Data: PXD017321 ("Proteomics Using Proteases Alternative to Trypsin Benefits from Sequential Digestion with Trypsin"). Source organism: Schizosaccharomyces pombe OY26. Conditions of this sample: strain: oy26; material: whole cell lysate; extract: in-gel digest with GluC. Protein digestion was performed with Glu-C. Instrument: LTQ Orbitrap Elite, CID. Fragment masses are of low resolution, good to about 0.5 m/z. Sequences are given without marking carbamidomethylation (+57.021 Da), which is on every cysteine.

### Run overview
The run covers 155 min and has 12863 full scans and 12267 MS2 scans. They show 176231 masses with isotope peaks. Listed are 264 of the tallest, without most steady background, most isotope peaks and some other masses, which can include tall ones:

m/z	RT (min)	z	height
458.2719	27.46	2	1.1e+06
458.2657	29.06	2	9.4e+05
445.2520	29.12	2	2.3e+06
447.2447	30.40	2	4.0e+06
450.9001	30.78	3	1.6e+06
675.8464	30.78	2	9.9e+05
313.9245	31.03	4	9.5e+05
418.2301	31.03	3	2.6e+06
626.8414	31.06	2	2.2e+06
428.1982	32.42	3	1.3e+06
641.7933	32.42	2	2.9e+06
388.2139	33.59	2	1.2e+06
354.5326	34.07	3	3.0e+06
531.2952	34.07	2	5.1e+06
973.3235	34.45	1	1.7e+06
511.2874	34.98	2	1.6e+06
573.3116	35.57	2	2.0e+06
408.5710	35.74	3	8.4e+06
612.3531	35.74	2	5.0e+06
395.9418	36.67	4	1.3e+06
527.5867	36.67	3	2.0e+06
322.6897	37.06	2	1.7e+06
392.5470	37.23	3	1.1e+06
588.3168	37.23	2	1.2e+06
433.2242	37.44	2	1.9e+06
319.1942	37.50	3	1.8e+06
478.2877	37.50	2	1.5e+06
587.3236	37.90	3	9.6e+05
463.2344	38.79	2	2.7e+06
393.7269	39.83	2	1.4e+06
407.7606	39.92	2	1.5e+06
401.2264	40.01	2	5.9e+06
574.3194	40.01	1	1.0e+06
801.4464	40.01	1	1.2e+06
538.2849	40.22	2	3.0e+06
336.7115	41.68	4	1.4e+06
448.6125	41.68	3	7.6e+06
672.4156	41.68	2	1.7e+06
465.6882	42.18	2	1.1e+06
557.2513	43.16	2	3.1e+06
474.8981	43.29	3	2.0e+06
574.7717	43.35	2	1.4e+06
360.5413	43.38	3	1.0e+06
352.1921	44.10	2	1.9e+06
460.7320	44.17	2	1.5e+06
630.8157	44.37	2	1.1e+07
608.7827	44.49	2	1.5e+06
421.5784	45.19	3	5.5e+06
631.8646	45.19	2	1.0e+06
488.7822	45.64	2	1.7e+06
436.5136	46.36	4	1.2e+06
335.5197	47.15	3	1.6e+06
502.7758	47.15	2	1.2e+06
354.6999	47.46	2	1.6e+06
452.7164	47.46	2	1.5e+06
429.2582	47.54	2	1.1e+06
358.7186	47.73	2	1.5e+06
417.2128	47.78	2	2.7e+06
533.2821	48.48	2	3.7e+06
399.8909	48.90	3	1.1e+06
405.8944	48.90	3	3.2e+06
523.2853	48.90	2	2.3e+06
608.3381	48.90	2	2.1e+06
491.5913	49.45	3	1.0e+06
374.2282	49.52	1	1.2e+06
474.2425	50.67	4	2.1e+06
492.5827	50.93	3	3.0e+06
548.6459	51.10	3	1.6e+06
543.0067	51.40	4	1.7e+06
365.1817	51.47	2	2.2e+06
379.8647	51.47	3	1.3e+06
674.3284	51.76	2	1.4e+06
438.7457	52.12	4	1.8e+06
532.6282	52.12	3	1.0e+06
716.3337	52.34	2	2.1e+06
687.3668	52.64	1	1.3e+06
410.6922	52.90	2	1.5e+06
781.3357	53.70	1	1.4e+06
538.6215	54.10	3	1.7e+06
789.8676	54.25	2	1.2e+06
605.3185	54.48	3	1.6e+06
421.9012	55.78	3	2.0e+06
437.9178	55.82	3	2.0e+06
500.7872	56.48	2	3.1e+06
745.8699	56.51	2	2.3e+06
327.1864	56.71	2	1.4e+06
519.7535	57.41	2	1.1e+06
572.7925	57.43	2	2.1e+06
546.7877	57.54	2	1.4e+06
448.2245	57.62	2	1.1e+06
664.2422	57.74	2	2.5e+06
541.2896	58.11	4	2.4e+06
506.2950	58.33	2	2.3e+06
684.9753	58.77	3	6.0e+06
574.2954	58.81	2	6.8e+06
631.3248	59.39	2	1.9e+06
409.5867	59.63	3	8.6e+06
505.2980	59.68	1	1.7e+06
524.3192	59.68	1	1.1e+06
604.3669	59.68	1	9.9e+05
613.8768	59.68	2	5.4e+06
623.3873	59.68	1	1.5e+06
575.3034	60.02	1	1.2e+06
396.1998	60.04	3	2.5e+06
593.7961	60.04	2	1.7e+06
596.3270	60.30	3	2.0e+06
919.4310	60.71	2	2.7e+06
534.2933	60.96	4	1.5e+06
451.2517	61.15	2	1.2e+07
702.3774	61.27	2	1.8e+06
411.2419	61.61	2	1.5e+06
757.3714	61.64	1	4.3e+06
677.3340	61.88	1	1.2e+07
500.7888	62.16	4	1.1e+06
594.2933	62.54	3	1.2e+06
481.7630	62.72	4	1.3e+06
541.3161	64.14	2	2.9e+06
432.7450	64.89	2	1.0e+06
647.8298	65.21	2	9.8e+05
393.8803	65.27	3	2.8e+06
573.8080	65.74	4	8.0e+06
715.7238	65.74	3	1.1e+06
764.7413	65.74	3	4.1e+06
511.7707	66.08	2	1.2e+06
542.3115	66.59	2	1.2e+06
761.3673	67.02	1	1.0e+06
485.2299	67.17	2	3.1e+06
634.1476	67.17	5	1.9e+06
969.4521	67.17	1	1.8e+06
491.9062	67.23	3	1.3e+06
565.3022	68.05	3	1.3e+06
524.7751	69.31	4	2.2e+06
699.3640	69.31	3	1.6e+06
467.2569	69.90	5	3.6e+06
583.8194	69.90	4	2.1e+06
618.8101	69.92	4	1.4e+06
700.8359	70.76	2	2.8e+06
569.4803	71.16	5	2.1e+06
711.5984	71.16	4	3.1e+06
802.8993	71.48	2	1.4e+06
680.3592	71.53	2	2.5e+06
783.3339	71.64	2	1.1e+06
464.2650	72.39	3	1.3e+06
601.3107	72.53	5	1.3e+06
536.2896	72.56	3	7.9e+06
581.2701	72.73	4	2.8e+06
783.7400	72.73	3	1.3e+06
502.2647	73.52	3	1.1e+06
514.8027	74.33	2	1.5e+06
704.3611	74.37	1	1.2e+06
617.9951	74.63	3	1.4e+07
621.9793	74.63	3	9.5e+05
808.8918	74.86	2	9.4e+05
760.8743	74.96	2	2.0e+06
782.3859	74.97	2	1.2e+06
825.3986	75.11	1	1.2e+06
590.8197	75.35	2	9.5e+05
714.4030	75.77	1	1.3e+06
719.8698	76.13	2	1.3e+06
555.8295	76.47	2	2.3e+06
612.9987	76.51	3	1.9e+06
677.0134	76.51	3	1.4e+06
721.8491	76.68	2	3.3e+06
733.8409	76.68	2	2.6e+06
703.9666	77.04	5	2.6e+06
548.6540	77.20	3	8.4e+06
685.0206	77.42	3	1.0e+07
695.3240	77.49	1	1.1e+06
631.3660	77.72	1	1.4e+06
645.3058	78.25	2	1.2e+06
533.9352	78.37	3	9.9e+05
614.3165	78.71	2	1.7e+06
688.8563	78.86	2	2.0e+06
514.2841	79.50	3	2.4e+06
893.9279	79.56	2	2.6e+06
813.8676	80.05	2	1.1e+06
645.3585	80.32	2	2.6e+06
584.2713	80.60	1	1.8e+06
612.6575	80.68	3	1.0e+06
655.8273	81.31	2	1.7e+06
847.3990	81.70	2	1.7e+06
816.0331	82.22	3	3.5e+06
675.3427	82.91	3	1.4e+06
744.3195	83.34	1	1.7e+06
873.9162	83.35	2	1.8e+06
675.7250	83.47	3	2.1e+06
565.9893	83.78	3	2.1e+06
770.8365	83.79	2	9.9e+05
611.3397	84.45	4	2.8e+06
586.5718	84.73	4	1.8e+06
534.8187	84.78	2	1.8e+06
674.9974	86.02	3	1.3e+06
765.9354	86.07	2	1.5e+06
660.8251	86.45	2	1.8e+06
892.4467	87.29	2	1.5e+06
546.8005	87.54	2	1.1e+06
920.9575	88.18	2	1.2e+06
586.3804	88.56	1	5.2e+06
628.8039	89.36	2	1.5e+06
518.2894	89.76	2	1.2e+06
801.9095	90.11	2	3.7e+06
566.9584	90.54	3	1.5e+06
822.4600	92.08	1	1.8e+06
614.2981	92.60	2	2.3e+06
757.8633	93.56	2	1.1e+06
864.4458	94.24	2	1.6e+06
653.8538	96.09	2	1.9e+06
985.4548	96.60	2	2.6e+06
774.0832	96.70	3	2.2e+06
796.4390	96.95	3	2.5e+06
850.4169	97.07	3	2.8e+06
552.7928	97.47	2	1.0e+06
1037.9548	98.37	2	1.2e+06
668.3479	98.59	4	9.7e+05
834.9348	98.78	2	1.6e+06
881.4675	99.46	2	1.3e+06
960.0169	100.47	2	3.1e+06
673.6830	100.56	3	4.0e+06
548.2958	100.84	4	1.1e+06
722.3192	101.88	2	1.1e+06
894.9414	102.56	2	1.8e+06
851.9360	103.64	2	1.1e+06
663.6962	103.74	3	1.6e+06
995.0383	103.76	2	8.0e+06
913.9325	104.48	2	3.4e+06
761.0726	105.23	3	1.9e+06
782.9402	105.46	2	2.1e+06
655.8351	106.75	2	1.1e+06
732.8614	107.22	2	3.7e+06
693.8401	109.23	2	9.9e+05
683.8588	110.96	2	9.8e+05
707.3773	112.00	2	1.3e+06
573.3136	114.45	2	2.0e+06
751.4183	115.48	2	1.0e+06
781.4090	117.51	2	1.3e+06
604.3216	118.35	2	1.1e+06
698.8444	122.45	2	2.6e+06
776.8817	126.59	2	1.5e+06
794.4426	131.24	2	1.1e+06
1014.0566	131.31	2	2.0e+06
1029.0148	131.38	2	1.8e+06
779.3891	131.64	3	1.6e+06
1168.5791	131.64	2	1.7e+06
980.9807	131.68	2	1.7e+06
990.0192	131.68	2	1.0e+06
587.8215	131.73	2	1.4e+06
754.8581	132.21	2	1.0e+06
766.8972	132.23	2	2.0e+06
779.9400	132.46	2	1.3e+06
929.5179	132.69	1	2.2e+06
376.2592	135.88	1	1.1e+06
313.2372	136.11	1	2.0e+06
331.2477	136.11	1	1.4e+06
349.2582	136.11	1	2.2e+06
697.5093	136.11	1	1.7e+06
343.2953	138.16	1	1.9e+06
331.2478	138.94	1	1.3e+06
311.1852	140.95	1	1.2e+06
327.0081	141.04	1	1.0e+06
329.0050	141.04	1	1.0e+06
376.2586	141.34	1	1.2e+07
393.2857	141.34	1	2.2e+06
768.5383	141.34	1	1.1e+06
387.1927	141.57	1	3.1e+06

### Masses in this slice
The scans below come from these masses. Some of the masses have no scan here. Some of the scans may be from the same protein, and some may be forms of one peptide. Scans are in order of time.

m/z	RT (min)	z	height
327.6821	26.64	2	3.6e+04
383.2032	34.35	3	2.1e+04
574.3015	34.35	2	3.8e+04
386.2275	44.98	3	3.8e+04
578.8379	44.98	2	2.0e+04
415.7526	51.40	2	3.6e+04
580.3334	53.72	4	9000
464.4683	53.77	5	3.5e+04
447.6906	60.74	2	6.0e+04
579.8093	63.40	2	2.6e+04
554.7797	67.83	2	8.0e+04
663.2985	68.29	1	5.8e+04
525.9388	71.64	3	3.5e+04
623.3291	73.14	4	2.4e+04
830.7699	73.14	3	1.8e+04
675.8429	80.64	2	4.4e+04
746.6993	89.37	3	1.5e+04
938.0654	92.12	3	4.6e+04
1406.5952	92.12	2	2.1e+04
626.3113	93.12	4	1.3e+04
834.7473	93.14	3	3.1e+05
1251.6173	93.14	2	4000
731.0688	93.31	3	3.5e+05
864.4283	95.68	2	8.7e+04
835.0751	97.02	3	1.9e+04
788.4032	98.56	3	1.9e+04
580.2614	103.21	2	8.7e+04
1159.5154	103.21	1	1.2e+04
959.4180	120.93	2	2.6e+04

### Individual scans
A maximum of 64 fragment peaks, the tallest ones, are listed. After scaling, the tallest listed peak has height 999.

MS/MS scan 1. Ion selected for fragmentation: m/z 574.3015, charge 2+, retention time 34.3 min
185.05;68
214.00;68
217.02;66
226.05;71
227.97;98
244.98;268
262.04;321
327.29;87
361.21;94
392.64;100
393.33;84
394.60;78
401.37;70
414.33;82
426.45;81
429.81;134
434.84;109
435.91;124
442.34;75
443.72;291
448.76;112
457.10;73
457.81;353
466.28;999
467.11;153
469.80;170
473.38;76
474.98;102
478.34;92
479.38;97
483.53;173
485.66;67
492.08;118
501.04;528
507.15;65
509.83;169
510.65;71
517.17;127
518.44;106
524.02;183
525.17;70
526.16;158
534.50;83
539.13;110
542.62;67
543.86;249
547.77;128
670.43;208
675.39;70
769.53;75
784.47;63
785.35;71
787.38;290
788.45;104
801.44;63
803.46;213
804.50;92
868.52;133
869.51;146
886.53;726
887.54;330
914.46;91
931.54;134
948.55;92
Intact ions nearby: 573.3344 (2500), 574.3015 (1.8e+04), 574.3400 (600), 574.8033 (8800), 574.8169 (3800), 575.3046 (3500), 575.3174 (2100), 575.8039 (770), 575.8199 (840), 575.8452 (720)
Peptide candidates: {"TDKKNSLVNE": "confident"}
Peak labels:
  217.02 b2
  262.04 y2
  361.21 y3
  466.28 y8²⁺
  473.38 b4
  501.04 b9²⁺
  524.02 y9²⁺
  675.39 y6
  769.53 b7-H2O
  785.35 y7-H2O
  787.38 b7
  788.45 b7 iso1
  803.46 y7
  804.50 y7 iso1
  868.52 b8-H2O
  869.51 b8-NH3
  886.53 b8
  887.54 b8 iso1
  931.54 y8

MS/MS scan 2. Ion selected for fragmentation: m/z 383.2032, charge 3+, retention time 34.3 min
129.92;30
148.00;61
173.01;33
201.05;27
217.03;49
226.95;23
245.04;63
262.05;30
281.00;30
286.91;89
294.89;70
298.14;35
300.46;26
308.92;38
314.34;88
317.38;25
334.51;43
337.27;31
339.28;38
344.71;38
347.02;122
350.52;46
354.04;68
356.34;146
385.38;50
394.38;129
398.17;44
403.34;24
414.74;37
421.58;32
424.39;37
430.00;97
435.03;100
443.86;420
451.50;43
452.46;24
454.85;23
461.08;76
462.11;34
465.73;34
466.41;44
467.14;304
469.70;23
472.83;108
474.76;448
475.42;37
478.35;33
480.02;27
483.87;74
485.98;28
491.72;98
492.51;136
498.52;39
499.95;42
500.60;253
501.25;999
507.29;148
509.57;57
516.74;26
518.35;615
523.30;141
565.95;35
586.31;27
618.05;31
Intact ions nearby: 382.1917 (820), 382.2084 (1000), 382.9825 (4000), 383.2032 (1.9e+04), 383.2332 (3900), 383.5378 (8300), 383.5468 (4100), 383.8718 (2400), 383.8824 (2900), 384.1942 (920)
Same neutral mass as scan 1, in a different charge state and at about the same time. Recurring here: that scan's b2, b9²⁺ and y2.
Peptide candidates: {"TDKKNSLVNE": "confident"}
Peak labels:
  148.00 y1
  217.03 b2
  262.05 y2
  394.38 b7²⁺
  443.86 b8²⁺
  491.72 b9-H2O²⁺
  501.25 b9²⁺

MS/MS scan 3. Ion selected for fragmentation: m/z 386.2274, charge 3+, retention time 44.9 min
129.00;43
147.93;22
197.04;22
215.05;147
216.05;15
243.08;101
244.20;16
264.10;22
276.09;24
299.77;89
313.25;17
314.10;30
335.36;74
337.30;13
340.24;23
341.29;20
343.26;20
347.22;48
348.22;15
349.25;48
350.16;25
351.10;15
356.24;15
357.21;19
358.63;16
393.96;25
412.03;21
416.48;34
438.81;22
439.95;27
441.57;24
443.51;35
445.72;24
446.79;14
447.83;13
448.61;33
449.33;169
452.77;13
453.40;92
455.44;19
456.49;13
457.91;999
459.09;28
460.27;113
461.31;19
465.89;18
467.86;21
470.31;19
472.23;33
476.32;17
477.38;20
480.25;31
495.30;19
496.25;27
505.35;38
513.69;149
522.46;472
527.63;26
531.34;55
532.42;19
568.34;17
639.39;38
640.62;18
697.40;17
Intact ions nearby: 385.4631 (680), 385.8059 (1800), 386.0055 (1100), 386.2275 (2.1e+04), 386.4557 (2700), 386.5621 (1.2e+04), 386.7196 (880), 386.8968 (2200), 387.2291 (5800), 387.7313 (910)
Peptide candidates: {"LEQRVALAKE": "confident"}
Peak labels:
  147.93 y1
  215.05 a2
  243.08 b2
  276.09 y2
  299.77 y8-H2O³⁺
  347.22 y3
  349.25 b6²⁺
  393.96 y7²⁺
  457.91 y8²⁺
  460.27 y4
  461.31 y4 iso1
  505.35 b9²⁺
  513.69 y9-H2O²⁺ or y9-NH3²⁺
  522.46 y9²⁺
  531.34 y5
  532.42 y5 iso1

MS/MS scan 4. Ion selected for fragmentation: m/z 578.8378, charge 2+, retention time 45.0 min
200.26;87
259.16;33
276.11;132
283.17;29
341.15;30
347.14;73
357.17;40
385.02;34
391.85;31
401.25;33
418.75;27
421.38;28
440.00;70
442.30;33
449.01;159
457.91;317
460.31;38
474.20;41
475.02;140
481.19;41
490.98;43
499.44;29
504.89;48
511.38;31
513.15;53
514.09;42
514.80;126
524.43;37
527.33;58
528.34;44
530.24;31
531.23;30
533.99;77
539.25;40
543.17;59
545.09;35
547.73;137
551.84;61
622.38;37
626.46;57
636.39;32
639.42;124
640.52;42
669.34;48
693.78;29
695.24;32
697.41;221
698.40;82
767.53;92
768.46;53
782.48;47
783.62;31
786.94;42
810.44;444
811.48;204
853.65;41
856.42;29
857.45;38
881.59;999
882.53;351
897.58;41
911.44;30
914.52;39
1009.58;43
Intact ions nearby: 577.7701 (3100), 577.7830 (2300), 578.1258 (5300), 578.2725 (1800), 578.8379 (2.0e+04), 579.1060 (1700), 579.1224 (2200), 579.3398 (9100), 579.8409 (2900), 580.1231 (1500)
The same neutral mass as scan 3, at another charge and at about the same time. The peaks in common include scan 3's y2, y3, y4 and y8²⁺.
Peptide candidates: {"LEQRVALAKE": "confident"}
Peak labels:
  259.16 y2-NH3
  276.11 y2
  347.14 y3
  442.30 y4-H2O
  449.01 y8-H2O²⁺
  457.91 y8²⁺
  460.31 y4
  499.44 a4
  527.33 b4
  626.46 b5
  697.41 b6
  698.40 b6 iso1
  810.44 b7
  811.48 b7 iso1
  881.59 b8
  882.53 b8 iso1
  897.58 y8-NH3
  914.52 y8
  1009.58 b9

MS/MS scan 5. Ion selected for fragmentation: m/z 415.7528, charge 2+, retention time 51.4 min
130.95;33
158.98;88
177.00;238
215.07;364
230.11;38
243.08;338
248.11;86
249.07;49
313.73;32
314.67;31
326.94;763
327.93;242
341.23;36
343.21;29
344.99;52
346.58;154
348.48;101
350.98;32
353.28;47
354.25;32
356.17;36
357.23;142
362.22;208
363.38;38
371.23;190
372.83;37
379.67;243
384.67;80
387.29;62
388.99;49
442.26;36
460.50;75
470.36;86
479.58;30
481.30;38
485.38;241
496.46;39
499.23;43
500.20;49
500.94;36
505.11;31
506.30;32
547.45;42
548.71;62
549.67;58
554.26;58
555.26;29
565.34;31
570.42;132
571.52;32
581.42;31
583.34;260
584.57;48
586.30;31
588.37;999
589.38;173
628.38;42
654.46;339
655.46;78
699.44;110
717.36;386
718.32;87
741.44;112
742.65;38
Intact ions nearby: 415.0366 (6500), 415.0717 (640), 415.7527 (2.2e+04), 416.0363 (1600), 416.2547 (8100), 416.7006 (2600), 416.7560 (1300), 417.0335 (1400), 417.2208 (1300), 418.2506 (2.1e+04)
Peptide candidates: {"IEKVLASA": "confident"}
Peak labels:
  158.98 y2-H2O
  177.00 y2
  215.07 a2
  230.11 y3-H2O
  243.08 b2
  248.11 y3
  353.28 b3-H2O
  371.23 b3
  470.36 b4
  565.34 b5-H2O
  570.42 y6-H2O
  571.52 y6-H2O iso1
  583.34 b5
  588.37 y6
  589.38 y6 iso1
  654.46 b6
  655.46 b6 iso1
  699.44 y7-H2O
  717.36 y7
  718.32 y7 iso1
  741.44 b7

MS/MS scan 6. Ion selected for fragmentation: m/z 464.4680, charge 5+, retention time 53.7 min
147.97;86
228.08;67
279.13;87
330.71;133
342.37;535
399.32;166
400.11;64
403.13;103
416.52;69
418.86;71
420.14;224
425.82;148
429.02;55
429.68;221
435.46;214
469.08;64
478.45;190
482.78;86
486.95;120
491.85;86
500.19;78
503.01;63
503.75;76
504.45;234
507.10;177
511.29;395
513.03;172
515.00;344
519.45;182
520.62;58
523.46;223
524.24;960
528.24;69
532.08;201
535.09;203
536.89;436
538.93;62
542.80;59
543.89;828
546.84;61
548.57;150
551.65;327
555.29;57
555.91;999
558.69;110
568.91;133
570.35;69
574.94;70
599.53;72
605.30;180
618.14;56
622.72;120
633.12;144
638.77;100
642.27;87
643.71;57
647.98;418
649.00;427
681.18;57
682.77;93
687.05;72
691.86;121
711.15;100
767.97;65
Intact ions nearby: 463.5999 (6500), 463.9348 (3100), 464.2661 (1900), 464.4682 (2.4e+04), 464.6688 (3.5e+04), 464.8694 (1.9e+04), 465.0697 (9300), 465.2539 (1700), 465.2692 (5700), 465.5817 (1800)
Peptide candidates: {"VQKVRAARDPIEGLKKHIME": "fairly confident"}
Peak labels:
  147.97 y1
  279.13 y2
  478.45 y8²⁺
  513.03 b9²⁺
  542.80 y9²⁺
  599.53 y10²⁺
  618.14 b11²⁺
  647.98 y11²⁺
  711.15 b13²⁺

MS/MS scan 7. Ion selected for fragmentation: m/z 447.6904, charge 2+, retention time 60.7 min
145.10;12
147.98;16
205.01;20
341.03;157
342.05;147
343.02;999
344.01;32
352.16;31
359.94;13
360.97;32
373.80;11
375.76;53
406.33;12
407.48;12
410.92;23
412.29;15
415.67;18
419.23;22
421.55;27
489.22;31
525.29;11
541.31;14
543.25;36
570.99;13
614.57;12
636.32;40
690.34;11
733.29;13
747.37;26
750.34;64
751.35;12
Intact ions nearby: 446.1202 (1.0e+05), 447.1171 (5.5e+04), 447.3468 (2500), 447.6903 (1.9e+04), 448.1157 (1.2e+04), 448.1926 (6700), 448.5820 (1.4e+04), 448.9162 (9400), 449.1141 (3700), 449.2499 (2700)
Peptide candidates: {"GSNFHFGE": "confident"}
Peak labels:
  205.01 y2
  352.16 y3
  375.76 y6²⁺
  419.23 y7²⁺
  489.22 y4
  543.25 b5
  636.32 y5
  690.34 b6
  747.37 b7
  750.34 y6
  751.35 y6 iso1

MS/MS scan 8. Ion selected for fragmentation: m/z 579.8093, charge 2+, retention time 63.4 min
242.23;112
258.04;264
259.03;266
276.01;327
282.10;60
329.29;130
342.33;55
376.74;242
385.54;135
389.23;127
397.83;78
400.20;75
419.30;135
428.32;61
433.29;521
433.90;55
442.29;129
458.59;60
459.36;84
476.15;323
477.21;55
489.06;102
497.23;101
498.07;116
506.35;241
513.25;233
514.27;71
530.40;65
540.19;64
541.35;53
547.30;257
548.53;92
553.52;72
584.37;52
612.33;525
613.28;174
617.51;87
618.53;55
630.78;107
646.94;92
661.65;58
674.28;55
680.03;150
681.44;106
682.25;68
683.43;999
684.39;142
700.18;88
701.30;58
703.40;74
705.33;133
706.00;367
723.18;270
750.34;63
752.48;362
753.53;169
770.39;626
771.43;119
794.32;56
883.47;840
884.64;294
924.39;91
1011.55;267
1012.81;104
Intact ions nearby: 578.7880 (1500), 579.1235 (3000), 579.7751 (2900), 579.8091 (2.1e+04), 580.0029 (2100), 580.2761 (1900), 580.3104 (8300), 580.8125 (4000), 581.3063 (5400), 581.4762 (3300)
Peptide candidates: {"RIDQVASLQE": "confident"}
Peak labels:
  242.23 a2
  258.04 y2-H2O
  259.03 y2-NH3
  276.01 y2
  389.23 y3
  442.29 b8²⁺
  476.15 y4
  477.21 y4 iso1
  506.35 b9²⁺
  513.25 b4
  514.27 b4 iso1
  547.30 y5
  584.37 a5
  612.33 b5
  613.28 b5 iso1
  683.43 b6
  684.39 b6 iso1
  752.48 b7-H2O
  753.53 b7-H2O iso1
  770.39 b7
  771.43 b7 iso1
  883.47 b8
  884.64 b8 iso1
  1011.55 b9

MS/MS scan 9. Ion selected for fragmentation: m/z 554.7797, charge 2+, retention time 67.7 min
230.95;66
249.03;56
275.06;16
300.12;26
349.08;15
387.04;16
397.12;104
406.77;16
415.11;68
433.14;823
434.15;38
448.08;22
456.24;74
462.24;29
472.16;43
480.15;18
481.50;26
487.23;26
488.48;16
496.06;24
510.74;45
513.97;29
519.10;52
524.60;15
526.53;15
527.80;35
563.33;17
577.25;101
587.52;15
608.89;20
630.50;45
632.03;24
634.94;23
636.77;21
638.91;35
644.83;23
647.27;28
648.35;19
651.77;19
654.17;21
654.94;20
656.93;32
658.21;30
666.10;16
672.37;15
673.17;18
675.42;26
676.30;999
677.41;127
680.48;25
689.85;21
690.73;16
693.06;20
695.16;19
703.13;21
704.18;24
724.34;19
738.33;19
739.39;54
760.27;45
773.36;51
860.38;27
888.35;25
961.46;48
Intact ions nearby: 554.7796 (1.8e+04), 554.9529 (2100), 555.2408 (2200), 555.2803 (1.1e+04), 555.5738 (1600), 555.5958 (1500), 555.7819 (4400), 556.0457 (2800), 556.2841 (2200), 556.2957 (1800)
Peptide candidates: {"GYKIDVPSTE": "confident"}
Peak labels:
  230.95 y2-H2O
  249.03 y2
  415.11 y4-H2O
  433.14 y4
  462.24 b4
  577.25 b5
  647.27 y6
  658.21 b6-H2O
  676.30 b6
  677.41 b6 iso1
  760.27 y7
  773.36 b7
  860.38 b8
  888.35 y8
  961.46 b9

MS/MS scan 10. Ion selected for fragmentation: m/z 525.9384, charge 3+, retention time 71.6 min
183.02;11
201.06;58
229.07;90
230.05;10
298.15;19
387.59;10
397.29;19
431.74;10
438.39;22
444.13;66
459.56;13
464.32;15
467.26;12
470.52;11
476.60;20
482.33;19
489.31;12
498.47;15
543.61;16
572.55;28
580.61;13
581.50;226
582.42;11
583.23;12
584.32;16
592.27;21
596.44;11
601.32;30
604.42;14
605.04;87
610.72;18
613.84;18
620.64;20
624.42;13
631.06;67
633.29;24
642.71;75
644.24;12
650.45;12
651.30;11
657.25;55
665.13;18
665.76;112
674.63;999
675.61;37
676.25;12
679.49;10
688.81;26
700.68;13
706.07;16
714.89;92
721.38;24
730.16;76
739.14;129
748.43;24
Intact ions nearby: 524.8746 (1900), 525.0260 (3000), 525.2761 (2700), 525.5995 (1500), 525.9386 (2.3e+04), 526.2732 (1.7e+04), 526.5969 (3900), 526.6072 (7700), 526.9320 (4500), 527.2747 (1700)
Peptide candidates: {"VESVTQALFHTSKE": "confident"}
Peak labels:
  201.06 a2
  229.07 b2
  581.50 y10²⁺
  601.32 y5
  631.06 y11²⁺
  665.76 y12-H2O²⁺ or y12-NH3²⁺
  674.63 y12²⁺
  714.89 b13²⁺
  739.14 y13²⁺
  748.43 y6

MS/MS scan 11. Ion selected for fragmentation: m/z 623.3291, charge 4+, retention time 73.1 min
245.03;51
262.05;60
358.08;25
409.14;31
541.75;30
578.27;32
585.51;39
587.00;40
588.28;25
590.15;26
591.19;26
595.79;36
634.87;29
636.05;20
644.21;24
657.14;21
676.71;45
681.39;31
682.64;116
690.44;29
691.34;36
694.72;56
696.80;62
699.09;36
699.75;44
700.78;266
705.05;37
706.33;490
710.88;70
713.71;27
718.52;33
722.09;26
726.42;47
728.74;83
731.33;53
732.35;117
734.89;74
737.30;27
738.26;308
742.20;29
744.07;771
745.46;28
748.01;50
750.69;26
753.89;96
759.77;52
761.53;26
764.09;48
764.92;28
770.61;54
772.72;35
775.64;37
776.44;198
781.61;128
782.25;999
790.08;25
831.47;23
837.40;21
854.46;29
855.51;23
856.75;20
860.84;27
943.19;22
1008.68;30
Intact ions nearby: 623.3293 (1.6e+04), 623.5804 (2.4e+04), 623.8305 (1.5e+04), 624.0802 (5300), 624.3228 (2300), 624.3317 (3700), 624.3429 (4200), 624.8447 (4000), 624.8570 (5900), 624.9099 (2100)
Peptide candidates: {"DVLARVNSKVSTQKFQQDALNE": "confident"}
Peak labels:
  262.05 y2
  682.64 b18³⁺
  706.33 b19³⁺
  744.07 b20³⁺
  782.25 b21³⁺

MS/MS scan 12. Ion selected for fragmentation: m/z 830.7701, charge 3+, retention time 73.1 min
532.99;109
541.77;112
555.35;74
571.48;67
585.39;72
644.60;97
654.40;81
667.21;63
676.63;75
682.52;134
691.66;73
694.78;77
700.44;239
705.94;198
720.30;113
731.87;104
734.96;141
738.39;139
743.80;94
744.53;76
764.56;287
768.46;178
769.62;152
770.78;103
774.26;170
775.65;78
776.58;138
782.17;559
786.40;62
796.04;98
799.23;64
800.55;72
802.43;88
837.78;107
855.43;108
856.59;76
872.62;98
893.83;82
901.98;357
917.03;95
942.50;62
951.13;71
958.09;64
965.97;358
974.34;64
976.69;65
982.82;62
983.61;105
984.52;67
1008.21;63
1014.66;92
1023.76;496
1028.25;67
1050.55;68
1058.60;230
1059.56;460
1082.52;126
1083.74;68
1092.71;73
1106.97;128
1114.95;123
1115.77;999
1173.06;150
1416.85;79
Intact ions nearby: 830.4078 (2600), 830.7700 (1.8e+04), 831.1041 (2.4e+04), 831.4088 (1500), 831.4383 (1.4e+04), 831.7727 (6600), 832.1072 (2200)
Peptide candidates: {"DVLARVNSKVSTQKFQQDALNE": "confident"}
Peak labels:
  541.77 b10²⁺
  555.35 b5
  585.39 b11²⁺
  654.40 b6
  682.52 b18³⁺
  768.46 b7
  782.17 b21³⁺
  837.78 b15²⁺
  855.43 b8
  856.59 b8 iso1
  901.98 b16²⁺
  965.97 b17²⁺
  983.61 b9
  984.52 b9 iso1
  1058.60 b19²⁺
  1082.52 b10
  1114.95 b20²⁺

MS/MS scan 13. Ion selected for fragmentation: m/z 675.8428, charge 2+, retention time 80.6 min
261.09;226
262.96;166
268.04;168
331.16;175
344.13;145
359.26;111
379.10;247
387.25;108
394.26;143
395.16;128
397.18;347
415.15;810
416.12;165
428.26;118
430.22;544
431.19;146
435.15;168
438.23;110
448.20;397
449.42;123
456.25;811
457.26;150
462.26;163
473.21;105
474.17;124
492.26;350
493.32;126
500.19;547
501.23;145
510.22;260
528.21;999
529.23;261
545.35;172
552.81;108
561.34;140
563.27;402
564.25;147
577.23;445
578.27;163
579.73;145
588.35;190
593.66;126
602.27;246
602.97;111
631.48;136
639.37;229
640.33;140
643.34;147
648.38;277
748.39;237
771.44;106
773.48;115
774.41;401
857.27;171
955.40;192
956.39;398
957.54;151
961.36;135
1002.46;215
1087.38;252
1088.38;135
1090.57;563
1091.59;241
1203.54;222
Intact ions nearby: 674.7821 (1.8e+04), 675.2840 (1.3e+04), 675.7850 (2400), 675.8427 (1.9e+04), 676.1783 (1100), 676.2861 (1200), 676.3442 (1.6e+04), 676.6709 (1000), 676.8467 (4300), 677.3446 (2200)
Relative to scan 9, the neutral mass is about 242.13 Da heavier. Shared peaks include scan 9's b4, b5, b7 and b9. Shifted by that mass: scan 9's y7 to 1002.46 (y9 here).
Peptide candidates: {"GYKIDVPSTEIE": "fairly confident", "GYKIDPVSTEIE": "doubtful"}
Peak labels, taking the likeliest candidate:
  261.09 y2
  331.16 b3-H2O
  462.26 b4
  473.21 y4-H2O
  577.23 b5
  578.27 y5
  648.38 a6
  773.48 b7
  774.41 y7
  961.36 b9
  1002.46 y9
  1090.57 b10
  1091.59 b10 iso1
  1203.54 b11

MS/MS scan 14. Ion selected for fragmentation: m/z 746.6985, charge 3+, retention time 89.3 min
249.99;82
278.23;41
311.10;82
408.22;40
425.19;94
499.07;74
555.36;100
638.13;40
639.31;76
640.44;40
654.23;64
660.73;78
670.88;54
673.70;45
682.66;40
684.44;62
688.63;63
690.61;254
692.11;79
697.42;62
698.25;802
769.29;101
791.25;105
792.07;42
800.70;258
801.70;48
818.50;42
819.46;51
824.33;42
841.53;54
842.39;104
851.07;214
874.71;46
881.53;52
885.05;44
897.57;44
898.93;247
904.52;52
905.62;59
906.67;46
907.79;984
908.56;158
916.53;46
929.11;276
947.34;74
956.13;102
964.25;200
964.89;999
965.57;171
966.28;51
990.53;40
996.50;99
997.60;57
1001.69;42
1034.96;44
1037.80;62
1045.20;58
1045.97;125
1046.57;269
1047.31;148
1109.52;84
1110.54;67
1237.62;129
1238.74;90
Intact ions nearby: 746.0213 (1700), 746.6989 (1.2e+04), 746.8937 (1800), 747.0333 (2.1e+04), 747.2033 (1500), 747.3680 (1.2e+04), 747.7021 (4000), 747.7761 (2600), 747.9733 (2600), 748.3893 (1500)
Peptide candidates: {"GNRYYDQVLQKSFTINYE": "confident"}
Peak labels:
  311.10 y2
  408.22 y3-NH3
  425.19 y3
  555.36 b9²⁺
  639.31 y5
  640.44 y5 iso1
  654.23 b5
  769.29 b6
  800.70 b13²⁺
  842.39 b14-NH3²⁺ or b14-H2O²⁺
  851.07 b14²⁺
  898.93 b15-NH3²⁺ or b15-H2O²⁺
  907.79 b15²⁺
  956.13 y15²⁺
  964.89 b16²⁺
  996.50 b8
  997.60 b8 iso1
  1045.97 b17²⁺
  1109.52 b9
  1110.54 b9 iso1
  1237.62 b10
  1238.74 b10 iso1

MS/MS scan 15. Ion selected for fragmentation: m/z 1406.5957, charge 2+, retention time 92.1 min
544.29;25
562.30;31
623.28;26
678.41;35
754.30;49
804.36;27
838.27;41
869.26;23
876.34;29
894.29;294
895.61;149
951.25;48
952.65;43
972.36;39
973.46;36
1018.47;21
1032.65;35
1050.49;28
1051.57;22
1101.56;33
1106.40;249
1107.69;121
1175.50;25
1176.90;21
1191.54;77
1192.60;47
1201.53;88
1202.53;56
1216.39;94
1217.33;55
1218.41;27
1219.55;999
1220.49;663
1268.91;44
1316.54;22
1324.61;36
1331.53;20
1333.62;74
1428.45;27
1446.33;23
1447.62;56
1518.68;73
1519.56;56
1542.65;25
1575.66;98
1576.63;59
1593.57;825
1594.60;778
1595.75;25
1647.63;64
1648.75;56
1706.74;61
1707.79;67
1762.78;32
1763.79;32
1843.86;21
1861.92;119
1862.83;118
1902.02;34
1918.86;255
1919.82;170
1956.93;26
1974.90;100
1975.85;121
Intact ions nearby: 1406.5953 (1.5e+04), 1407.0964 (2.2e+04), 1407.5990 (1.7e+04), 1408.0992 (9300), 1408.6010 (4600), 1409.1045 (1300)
Peptide candidates: {"THLNPDTDPDIPSDEDVLTDEDTEE": "confident"}
Peak labels:
  678.41 b6
  838.27 y7
  876.34 b8-H2O
  894.29 b8
  951.25 y8
  1050.49 y9
  1051.57 y9 iso1
  1106.40 b10
  1191.54 a11
  1201.53 b11-H2O
  1219.55 b11
  1220.49 b11 iso1
  1316.54 b12
  1518.68 b14
  1519.56 b14 iso1
  1575.66 y14-H2O
  1576.63 y14-H2O iso1
  1593.57 y14
  1594.60 y14 iso1
  1647.63 b15
  1648.75 b15 iso1
  1706.74 y15
  1707.79 y15 iso1
  1762.78 b16
  1763.79 b16 iso1
  1843.86 b17-H2O
  1861.92 b17
  1862.83 b17 iso1
  1918.86 y17
  1919.82 y17 iso1
  1956.93 b18-H2O
  1974.90 b18
  1975.85 b18 iso1

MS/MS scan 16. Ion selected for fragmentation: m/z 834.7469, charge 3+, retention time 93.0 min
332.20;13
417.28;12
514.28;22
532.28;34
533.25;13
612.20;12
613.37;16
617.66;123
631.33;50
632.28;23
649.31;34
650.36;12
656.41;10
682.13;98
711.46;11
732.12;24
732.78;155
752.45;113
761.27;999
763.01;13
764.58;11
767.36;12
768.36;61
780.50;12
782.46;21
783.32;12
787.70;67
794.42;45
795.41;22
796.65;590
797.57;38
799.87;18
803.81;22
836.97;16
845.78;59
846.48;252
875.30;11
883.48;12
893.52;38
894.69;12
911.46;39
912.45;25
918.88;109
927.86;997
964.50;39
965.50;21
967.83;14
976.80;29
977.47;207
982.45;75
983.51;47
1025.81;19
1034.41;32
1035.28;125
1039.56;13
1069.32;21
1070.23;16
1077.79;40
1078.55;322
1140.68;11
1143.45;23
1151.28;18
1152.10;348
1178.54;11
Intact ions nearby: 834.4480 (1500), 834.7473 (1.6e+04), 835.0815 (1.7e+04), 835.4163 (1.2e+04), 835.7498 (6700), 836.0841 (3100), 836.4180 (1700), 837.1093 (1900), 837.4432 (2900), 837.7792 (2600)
Peptide candidates: {"SLFSDVYVAGTEPAYARGRNSLE": "confident"}
Peak labels:
  532.28 b5-H2O
  533.25 b5-H2O iso1
  617.66 y11²⁺
  631.33 b6-H2O
  632.28 b6-H2O iso1
  649.31 b6
  650.36 b6 iso1
  682.13 y12²⁺
  732.78 y13²⁺
  761.27 y14²⁺
  794.42 b7-H2O
  795.41 b7-H2O iso1
  796.65 y15²⁺
  845.78 y16²⁺
  893.52 b8-H2O
  894.69 b8-H2O iso1
  911.46 b8
  912.45 b8 iso1
  918.88 y17-H2O²⁺ or y17-NH3²⁺
  927.86 y17²⁺
  964.50 b9-H2O
  965.50 b9-H2O iso1
  977.47 y18²⁺
  982.45 b9
  983.51 b9 iso1
  1034.41 y19²⁺

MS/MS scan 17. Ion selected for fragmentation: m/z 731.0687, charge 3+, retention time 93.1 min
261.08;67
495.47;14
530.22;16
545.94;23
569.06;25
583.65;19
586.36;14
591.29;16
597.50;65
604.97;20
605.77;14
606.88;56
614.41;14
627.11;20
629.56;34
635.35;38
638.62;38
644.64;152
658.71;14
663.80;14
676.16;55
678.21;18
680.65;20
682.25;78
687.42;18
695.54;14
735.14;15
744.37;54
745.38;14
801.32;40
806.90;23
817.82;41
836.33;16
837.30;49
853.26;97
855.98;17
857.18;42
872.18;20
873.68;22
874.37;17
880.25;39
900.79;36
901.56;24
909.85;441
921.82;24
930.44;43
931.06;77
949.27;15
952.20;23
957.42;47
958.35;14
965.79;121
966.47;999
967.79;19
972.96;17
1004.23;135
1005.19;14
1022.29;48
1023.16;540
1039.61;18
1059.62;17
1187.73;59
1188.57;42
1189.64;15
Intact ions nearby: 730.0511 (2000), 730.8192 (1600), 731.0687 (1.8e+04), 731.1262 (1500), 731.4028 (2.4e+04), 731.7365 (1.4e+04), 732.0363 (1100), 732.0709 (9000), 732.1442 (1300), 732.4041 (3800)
Peptide candidates: no confident match

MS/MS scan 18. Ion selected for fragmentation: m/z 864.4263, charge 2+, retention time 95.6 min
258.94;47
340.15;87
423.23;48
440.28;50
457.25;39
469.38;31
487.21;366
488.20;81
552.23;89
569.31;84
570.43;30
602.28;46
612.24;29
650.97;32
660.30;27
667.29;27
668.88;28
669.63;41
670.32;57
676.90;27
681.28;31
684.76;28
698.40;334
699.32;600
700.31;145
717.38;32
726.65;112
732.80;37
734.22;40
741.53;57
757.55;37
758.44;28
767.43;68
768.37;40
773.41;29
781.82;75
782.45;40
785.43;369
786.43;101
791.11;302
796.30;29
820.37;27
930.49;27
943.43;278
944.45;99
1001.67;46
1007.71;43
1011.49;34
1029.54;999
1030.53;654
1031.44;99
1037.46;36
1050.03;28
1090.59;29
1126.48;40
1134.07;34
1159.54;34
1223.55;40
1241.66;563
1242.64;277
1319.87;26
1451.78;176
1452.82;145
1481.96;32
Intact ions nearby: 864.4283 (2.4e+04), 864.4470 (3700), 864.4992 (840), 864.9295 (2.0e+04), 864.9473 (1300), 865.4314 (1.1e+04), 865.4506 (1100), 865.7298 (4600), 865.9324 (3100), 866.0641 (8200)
Peptide candidates: {"VRIAEESPFPDPIEE": "confident"}
Peak labels:
  423.23 b4-NH3
  440.28 b4
  487.21 y4
  488.20 y4 iso1
  552.23 b5-NH3
  569.31 b5
  570.43 b5 iso1
  602.28 y5
  698.40 b6
  699.32 y6
  700.31 y6 iso1
  726.65 b13²⁺
  767.43 b7-H2O
  785.43 b7
  786.43 b7 iso1
  791.11 b14²⁺
  943.43 y8
  944.45 y8 iso1
  1011.49 b9-H2O
  1029.54 b9
  1030.53 y9
  1031.44 y9 iso1
  1126.48 b10
  1159.54 y10
  1223.55 b11-H2O
  1241.66 b11
  1242.64 b11 iso1
  1451.78 b13
  1452.82 b13 iso1

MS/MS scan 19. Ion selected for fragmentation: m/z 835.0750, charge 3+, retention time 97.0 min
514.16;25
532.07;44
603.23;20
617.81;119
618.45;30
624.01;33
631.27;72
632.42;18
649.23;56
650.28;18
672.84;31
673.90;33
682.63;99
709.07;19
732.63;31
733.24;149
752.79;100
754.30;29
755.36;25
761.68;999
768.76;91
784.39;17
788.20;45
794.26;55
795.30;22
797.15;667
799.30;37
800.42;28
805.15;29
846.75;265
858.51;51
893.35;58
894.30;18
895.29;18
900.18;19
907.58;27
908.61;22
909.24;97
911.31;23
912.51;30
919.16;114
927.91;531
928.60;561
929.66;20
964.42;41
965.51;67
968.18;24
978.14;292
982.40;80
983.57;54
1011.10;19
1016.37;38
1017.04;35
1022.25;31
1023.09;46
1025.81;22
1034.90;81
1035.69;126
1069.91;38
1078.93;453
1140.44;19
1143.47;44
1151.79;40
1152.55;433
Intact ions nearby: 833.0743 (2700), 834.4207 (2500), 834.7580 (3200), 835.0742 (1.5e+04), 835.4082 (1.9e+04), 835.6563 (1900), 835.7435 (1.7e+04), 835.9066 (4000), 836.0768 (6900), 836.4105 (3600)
Compared with scan 16, the neutral mass is about 0.98 Da heavier. Recurring here: scan 16's b8, b9, y11²⁺, y12²⁺, y13²⁺, y14²⁺, y17²⁺ and y19²⁺.
Peptide candidates: {"SLFSDVYVAGTEPAYARGRN(deam)SLE": "leaning"}
Peak labels:
  617.81 y11²⁺
  631.27 b6-H2O
  632.42 b6-H2O iso1
  649.23 b6
  650.28 b6 iso1
  682.63 y12²⁺
  733.24 y13²⁺
  752.79 y14-H2O²⁺ or y14-NH3²⁺
  761.68 y14²⁺
  768.76 y21³⁺
  797.15 y15²⁺
  846.75 y16²⁺
  911.31 b8
  919.16 y17-H2O²⁺
  927.91 y17²⁺
  982.40 b9
  983.57 b9 iso1
  1034.90 y19²⁺
  1078.93 y20²⁺ or b20²⁺
  1152.55 y21²⁺

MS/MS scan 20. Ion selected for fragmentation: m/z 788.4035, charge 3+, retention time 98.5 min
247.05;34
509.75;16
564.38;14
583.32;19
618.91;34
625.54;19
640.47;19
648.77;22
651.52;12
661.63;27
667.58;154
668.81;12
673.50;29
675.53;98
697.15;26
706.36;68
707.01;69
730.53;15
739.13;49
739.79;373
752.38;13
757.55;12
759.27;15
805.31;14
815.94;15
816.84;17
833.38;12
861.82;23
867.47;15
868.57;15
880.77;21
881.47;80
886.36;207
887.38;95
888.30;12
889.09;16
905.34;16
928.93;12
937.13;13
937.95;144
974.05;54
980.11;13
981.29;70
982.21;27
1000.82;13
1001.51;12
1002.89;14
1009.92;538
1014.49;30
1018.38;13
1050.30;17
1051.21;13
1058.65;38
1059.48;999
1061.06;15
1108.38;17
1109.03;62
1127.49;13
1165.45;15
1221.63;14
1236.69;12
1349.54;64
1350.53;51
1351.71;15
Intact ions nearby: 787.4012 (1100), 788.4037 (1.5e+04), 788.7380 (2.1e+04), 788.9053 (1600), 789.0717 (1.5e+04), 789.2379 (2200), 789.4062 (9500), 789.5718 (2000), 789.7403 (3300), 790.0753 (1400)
Peptide candidates: {"MQKPFEDAAFALKPGEISGVVE": "confident"}
Peak labels:
  247.05 y2
  618.91 b11²⁺
  667.58 b19-H2O³⁺ or b19-NH3³⁺
  675.53 b12²⁺
  706.36 b20³⁺
  739.79 b13²⁺
  880.77 b16²⁺
  886.36 y9
  887.38 y9 iso1
  937.95 b17²⁺
  981.29 b18²⁺
  1009.92 b19²⁺
  1014.49 y10
  1059.48 b20²⁺
  1109.03 b21²⁺
  1349.54 b12
  1350.53 b12 iso1

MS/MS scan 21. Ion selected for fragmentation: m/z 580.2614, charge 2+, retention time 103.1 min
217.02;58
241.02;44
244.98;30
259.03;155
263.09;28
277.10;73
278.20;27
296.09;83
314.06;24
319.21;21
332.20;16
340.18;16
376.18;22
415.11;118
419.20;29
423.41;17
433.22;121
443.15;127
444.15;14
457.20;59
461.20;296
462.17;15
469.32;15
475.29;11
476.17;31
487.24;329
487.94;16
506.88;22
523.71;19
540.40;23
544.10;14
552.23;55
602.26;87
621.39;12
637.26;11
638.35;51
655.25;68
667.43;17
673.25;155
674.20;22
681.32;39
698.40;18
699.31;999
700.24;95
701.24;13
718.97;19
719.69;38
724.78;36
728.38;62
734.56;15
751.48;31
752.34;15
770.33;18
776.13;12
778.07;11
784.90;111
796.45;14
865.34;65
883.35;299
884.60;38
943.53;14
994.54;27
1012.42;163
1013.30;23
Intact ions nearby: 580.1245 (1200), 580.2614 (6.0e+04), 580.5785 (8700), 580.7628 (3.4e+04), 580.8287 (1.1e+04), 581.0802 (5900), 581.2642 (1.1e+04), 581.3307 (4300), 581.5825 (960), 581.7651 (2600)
Compared with scan 18, the neutral mass is about 568.33 Da lighter. Shared peaks include scan 18's y4, y5 and y6. Moved by the same mass: that scan's b7 to 217.02 (b2 here), b9 to 461.20 (b4 here), b11 to 673.25 (b6 here), b13 to 883.35 (b8 here).
Peptide candidates: {"ESPFPDPIEE": "confident"}
Peak labels:
  217.02 b2
  259.03 y2-H2O
  277.10 y2
  296.09 b3-H2O
  314.06 b3
  433.22 a4
  443.15 b4-H2O
  444.15 b4-H2O iso1
  461.20 b4
  462.17 b4 iso1
  487.24 y4
  602.26 y5
  655.25 b6-H2O
  673.25 b6
  674.20 b6 iso1
  681.32 y6-H2O
  699.31 y6
  700.24 y6 iso1
  770.33 b7
  865.34 b8-H2O
  883.35 b8
  994.54 b9-H2O
  1012.42 b9
  1013.30 b9 iso1

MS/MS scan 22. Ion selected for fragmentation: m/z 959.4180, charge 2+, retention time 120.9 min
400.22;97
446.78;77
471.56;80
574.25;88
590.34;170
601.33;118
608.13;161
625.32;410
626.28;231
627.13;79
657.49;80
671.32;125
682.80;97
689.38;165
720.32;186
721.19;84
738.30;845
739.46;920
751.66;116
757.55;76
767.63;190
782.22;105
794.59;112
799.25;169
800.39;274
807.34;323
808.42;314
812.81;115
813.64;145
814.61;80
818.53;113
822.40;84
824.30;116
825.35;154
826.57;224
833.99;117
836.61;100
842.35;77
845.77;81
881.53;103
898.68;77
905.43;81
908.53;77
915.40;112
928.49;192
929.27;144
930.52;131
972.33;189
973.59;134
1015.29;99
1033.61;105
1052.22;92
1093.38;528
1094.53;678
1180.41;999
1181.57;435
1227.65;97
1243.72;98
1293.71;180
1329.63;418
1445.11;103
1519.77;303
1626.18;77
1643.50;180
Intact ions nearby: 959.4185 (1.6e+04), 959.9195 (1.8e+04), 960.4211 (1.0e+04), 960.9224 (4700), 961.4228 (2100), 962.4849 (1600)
Peptide candidates: unknown

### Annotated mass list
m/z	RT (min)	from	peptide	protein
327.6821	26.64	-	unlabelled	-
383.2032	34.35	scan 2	TDKKNSLVNE	SPBC3D6.13c
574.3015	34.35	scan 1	TDKKNSLVNE	SPBC3D6.13c
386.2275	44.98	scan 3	LEQRVALAKE	atp4
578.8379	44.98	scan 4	LEQRVALAKE	atp4
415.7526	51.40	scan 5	IEKVLASA	atp4
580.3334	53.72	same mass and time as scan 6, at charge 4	VQKVRAARDPIEGLKKHIME	pda1
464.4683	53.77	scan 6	VQKVRAARDPIEGLKKHIME	pda1
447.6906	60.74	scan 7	GSNFHFGE	SPBC3D6.13c
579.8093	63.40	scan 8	RIDQVASLQE	atp4
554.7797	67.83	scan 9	GYKIDVPSTE	pda1
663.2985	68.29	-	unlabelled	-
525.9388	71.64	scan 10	VESVTQALFHTSKE	atp4
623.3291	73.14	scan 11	DVLARVNSKVSTQKFQQDALNE	atp4
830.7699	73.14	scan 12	DVLARVNSKVSTQKFQQDALNE	atp4
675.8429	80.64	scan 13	GYKIDVPSTEIE	pda1
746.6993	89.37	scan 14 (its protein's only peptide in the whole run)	GNRYYDQVLQKSFTINYE	acp1 (rests on one peptide)
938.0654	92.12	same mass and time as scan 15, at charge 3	THLNPDTDPDIPSDEDVLTDEDTEE	SPBC3D6.13c
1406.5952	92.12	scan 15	THLNPDTDPDIPSDEDVLTDEDTEE	SPBC3D6.13c
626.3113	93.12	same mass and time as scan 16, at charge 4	SLFSDVYVAGTEPAYARGRNSLE	pda1
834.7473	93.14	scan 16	SLFSDVYVAGTEPAYARGRNSLE	pda1
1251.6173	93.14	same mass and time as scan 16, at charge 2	SLFSDVYVAGTEPAYARGRNSLE	pda1
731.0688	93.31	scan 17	unlabelled	-
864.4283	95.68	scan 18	VRIAEESPFPDPIEE	pda1
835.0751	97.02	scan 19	SLFSDVYVAGTEPAYARGRN(deam)SLE (uncertain)	pda1, if the peptide is right
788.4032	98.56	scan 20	MQKPFEDAAFALKPGEISGVVE	pin1
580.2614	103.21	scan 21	ESPFPDPIEE	pda1
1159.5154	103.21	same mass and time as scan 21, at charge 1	ESPFPDPIEE	pda1
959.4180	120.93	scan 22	unlabelled	-

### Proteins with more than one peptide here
- Scans 1, 2, 7 and 15: 3 peptides of Uncharacterized protein C3D6.13c (SPBC3D6.13c, P87178). These scans cover residues 77-84, 132-156 and 551-560 of its 726 residues.
- Scans 3, 4, 5, 8, 10, 11 and 12: 5 peptides of ATP synthase subunit 4, mitochondrial (atp4, O94373). These scans cover residues 142-165, 176-185, 211-232 and 237-244 of its 244 residues.
- Scans 6, 9, 13, 16, 18 and 21: 6 peptides of Pyruvate dehydrogenase E1 component subunit alpha, mitochondrial (pda1, Q10489). These scans cover residues 61-72, 324-343 and 367-404 of its 409 residues. Scan 19 may belong here too.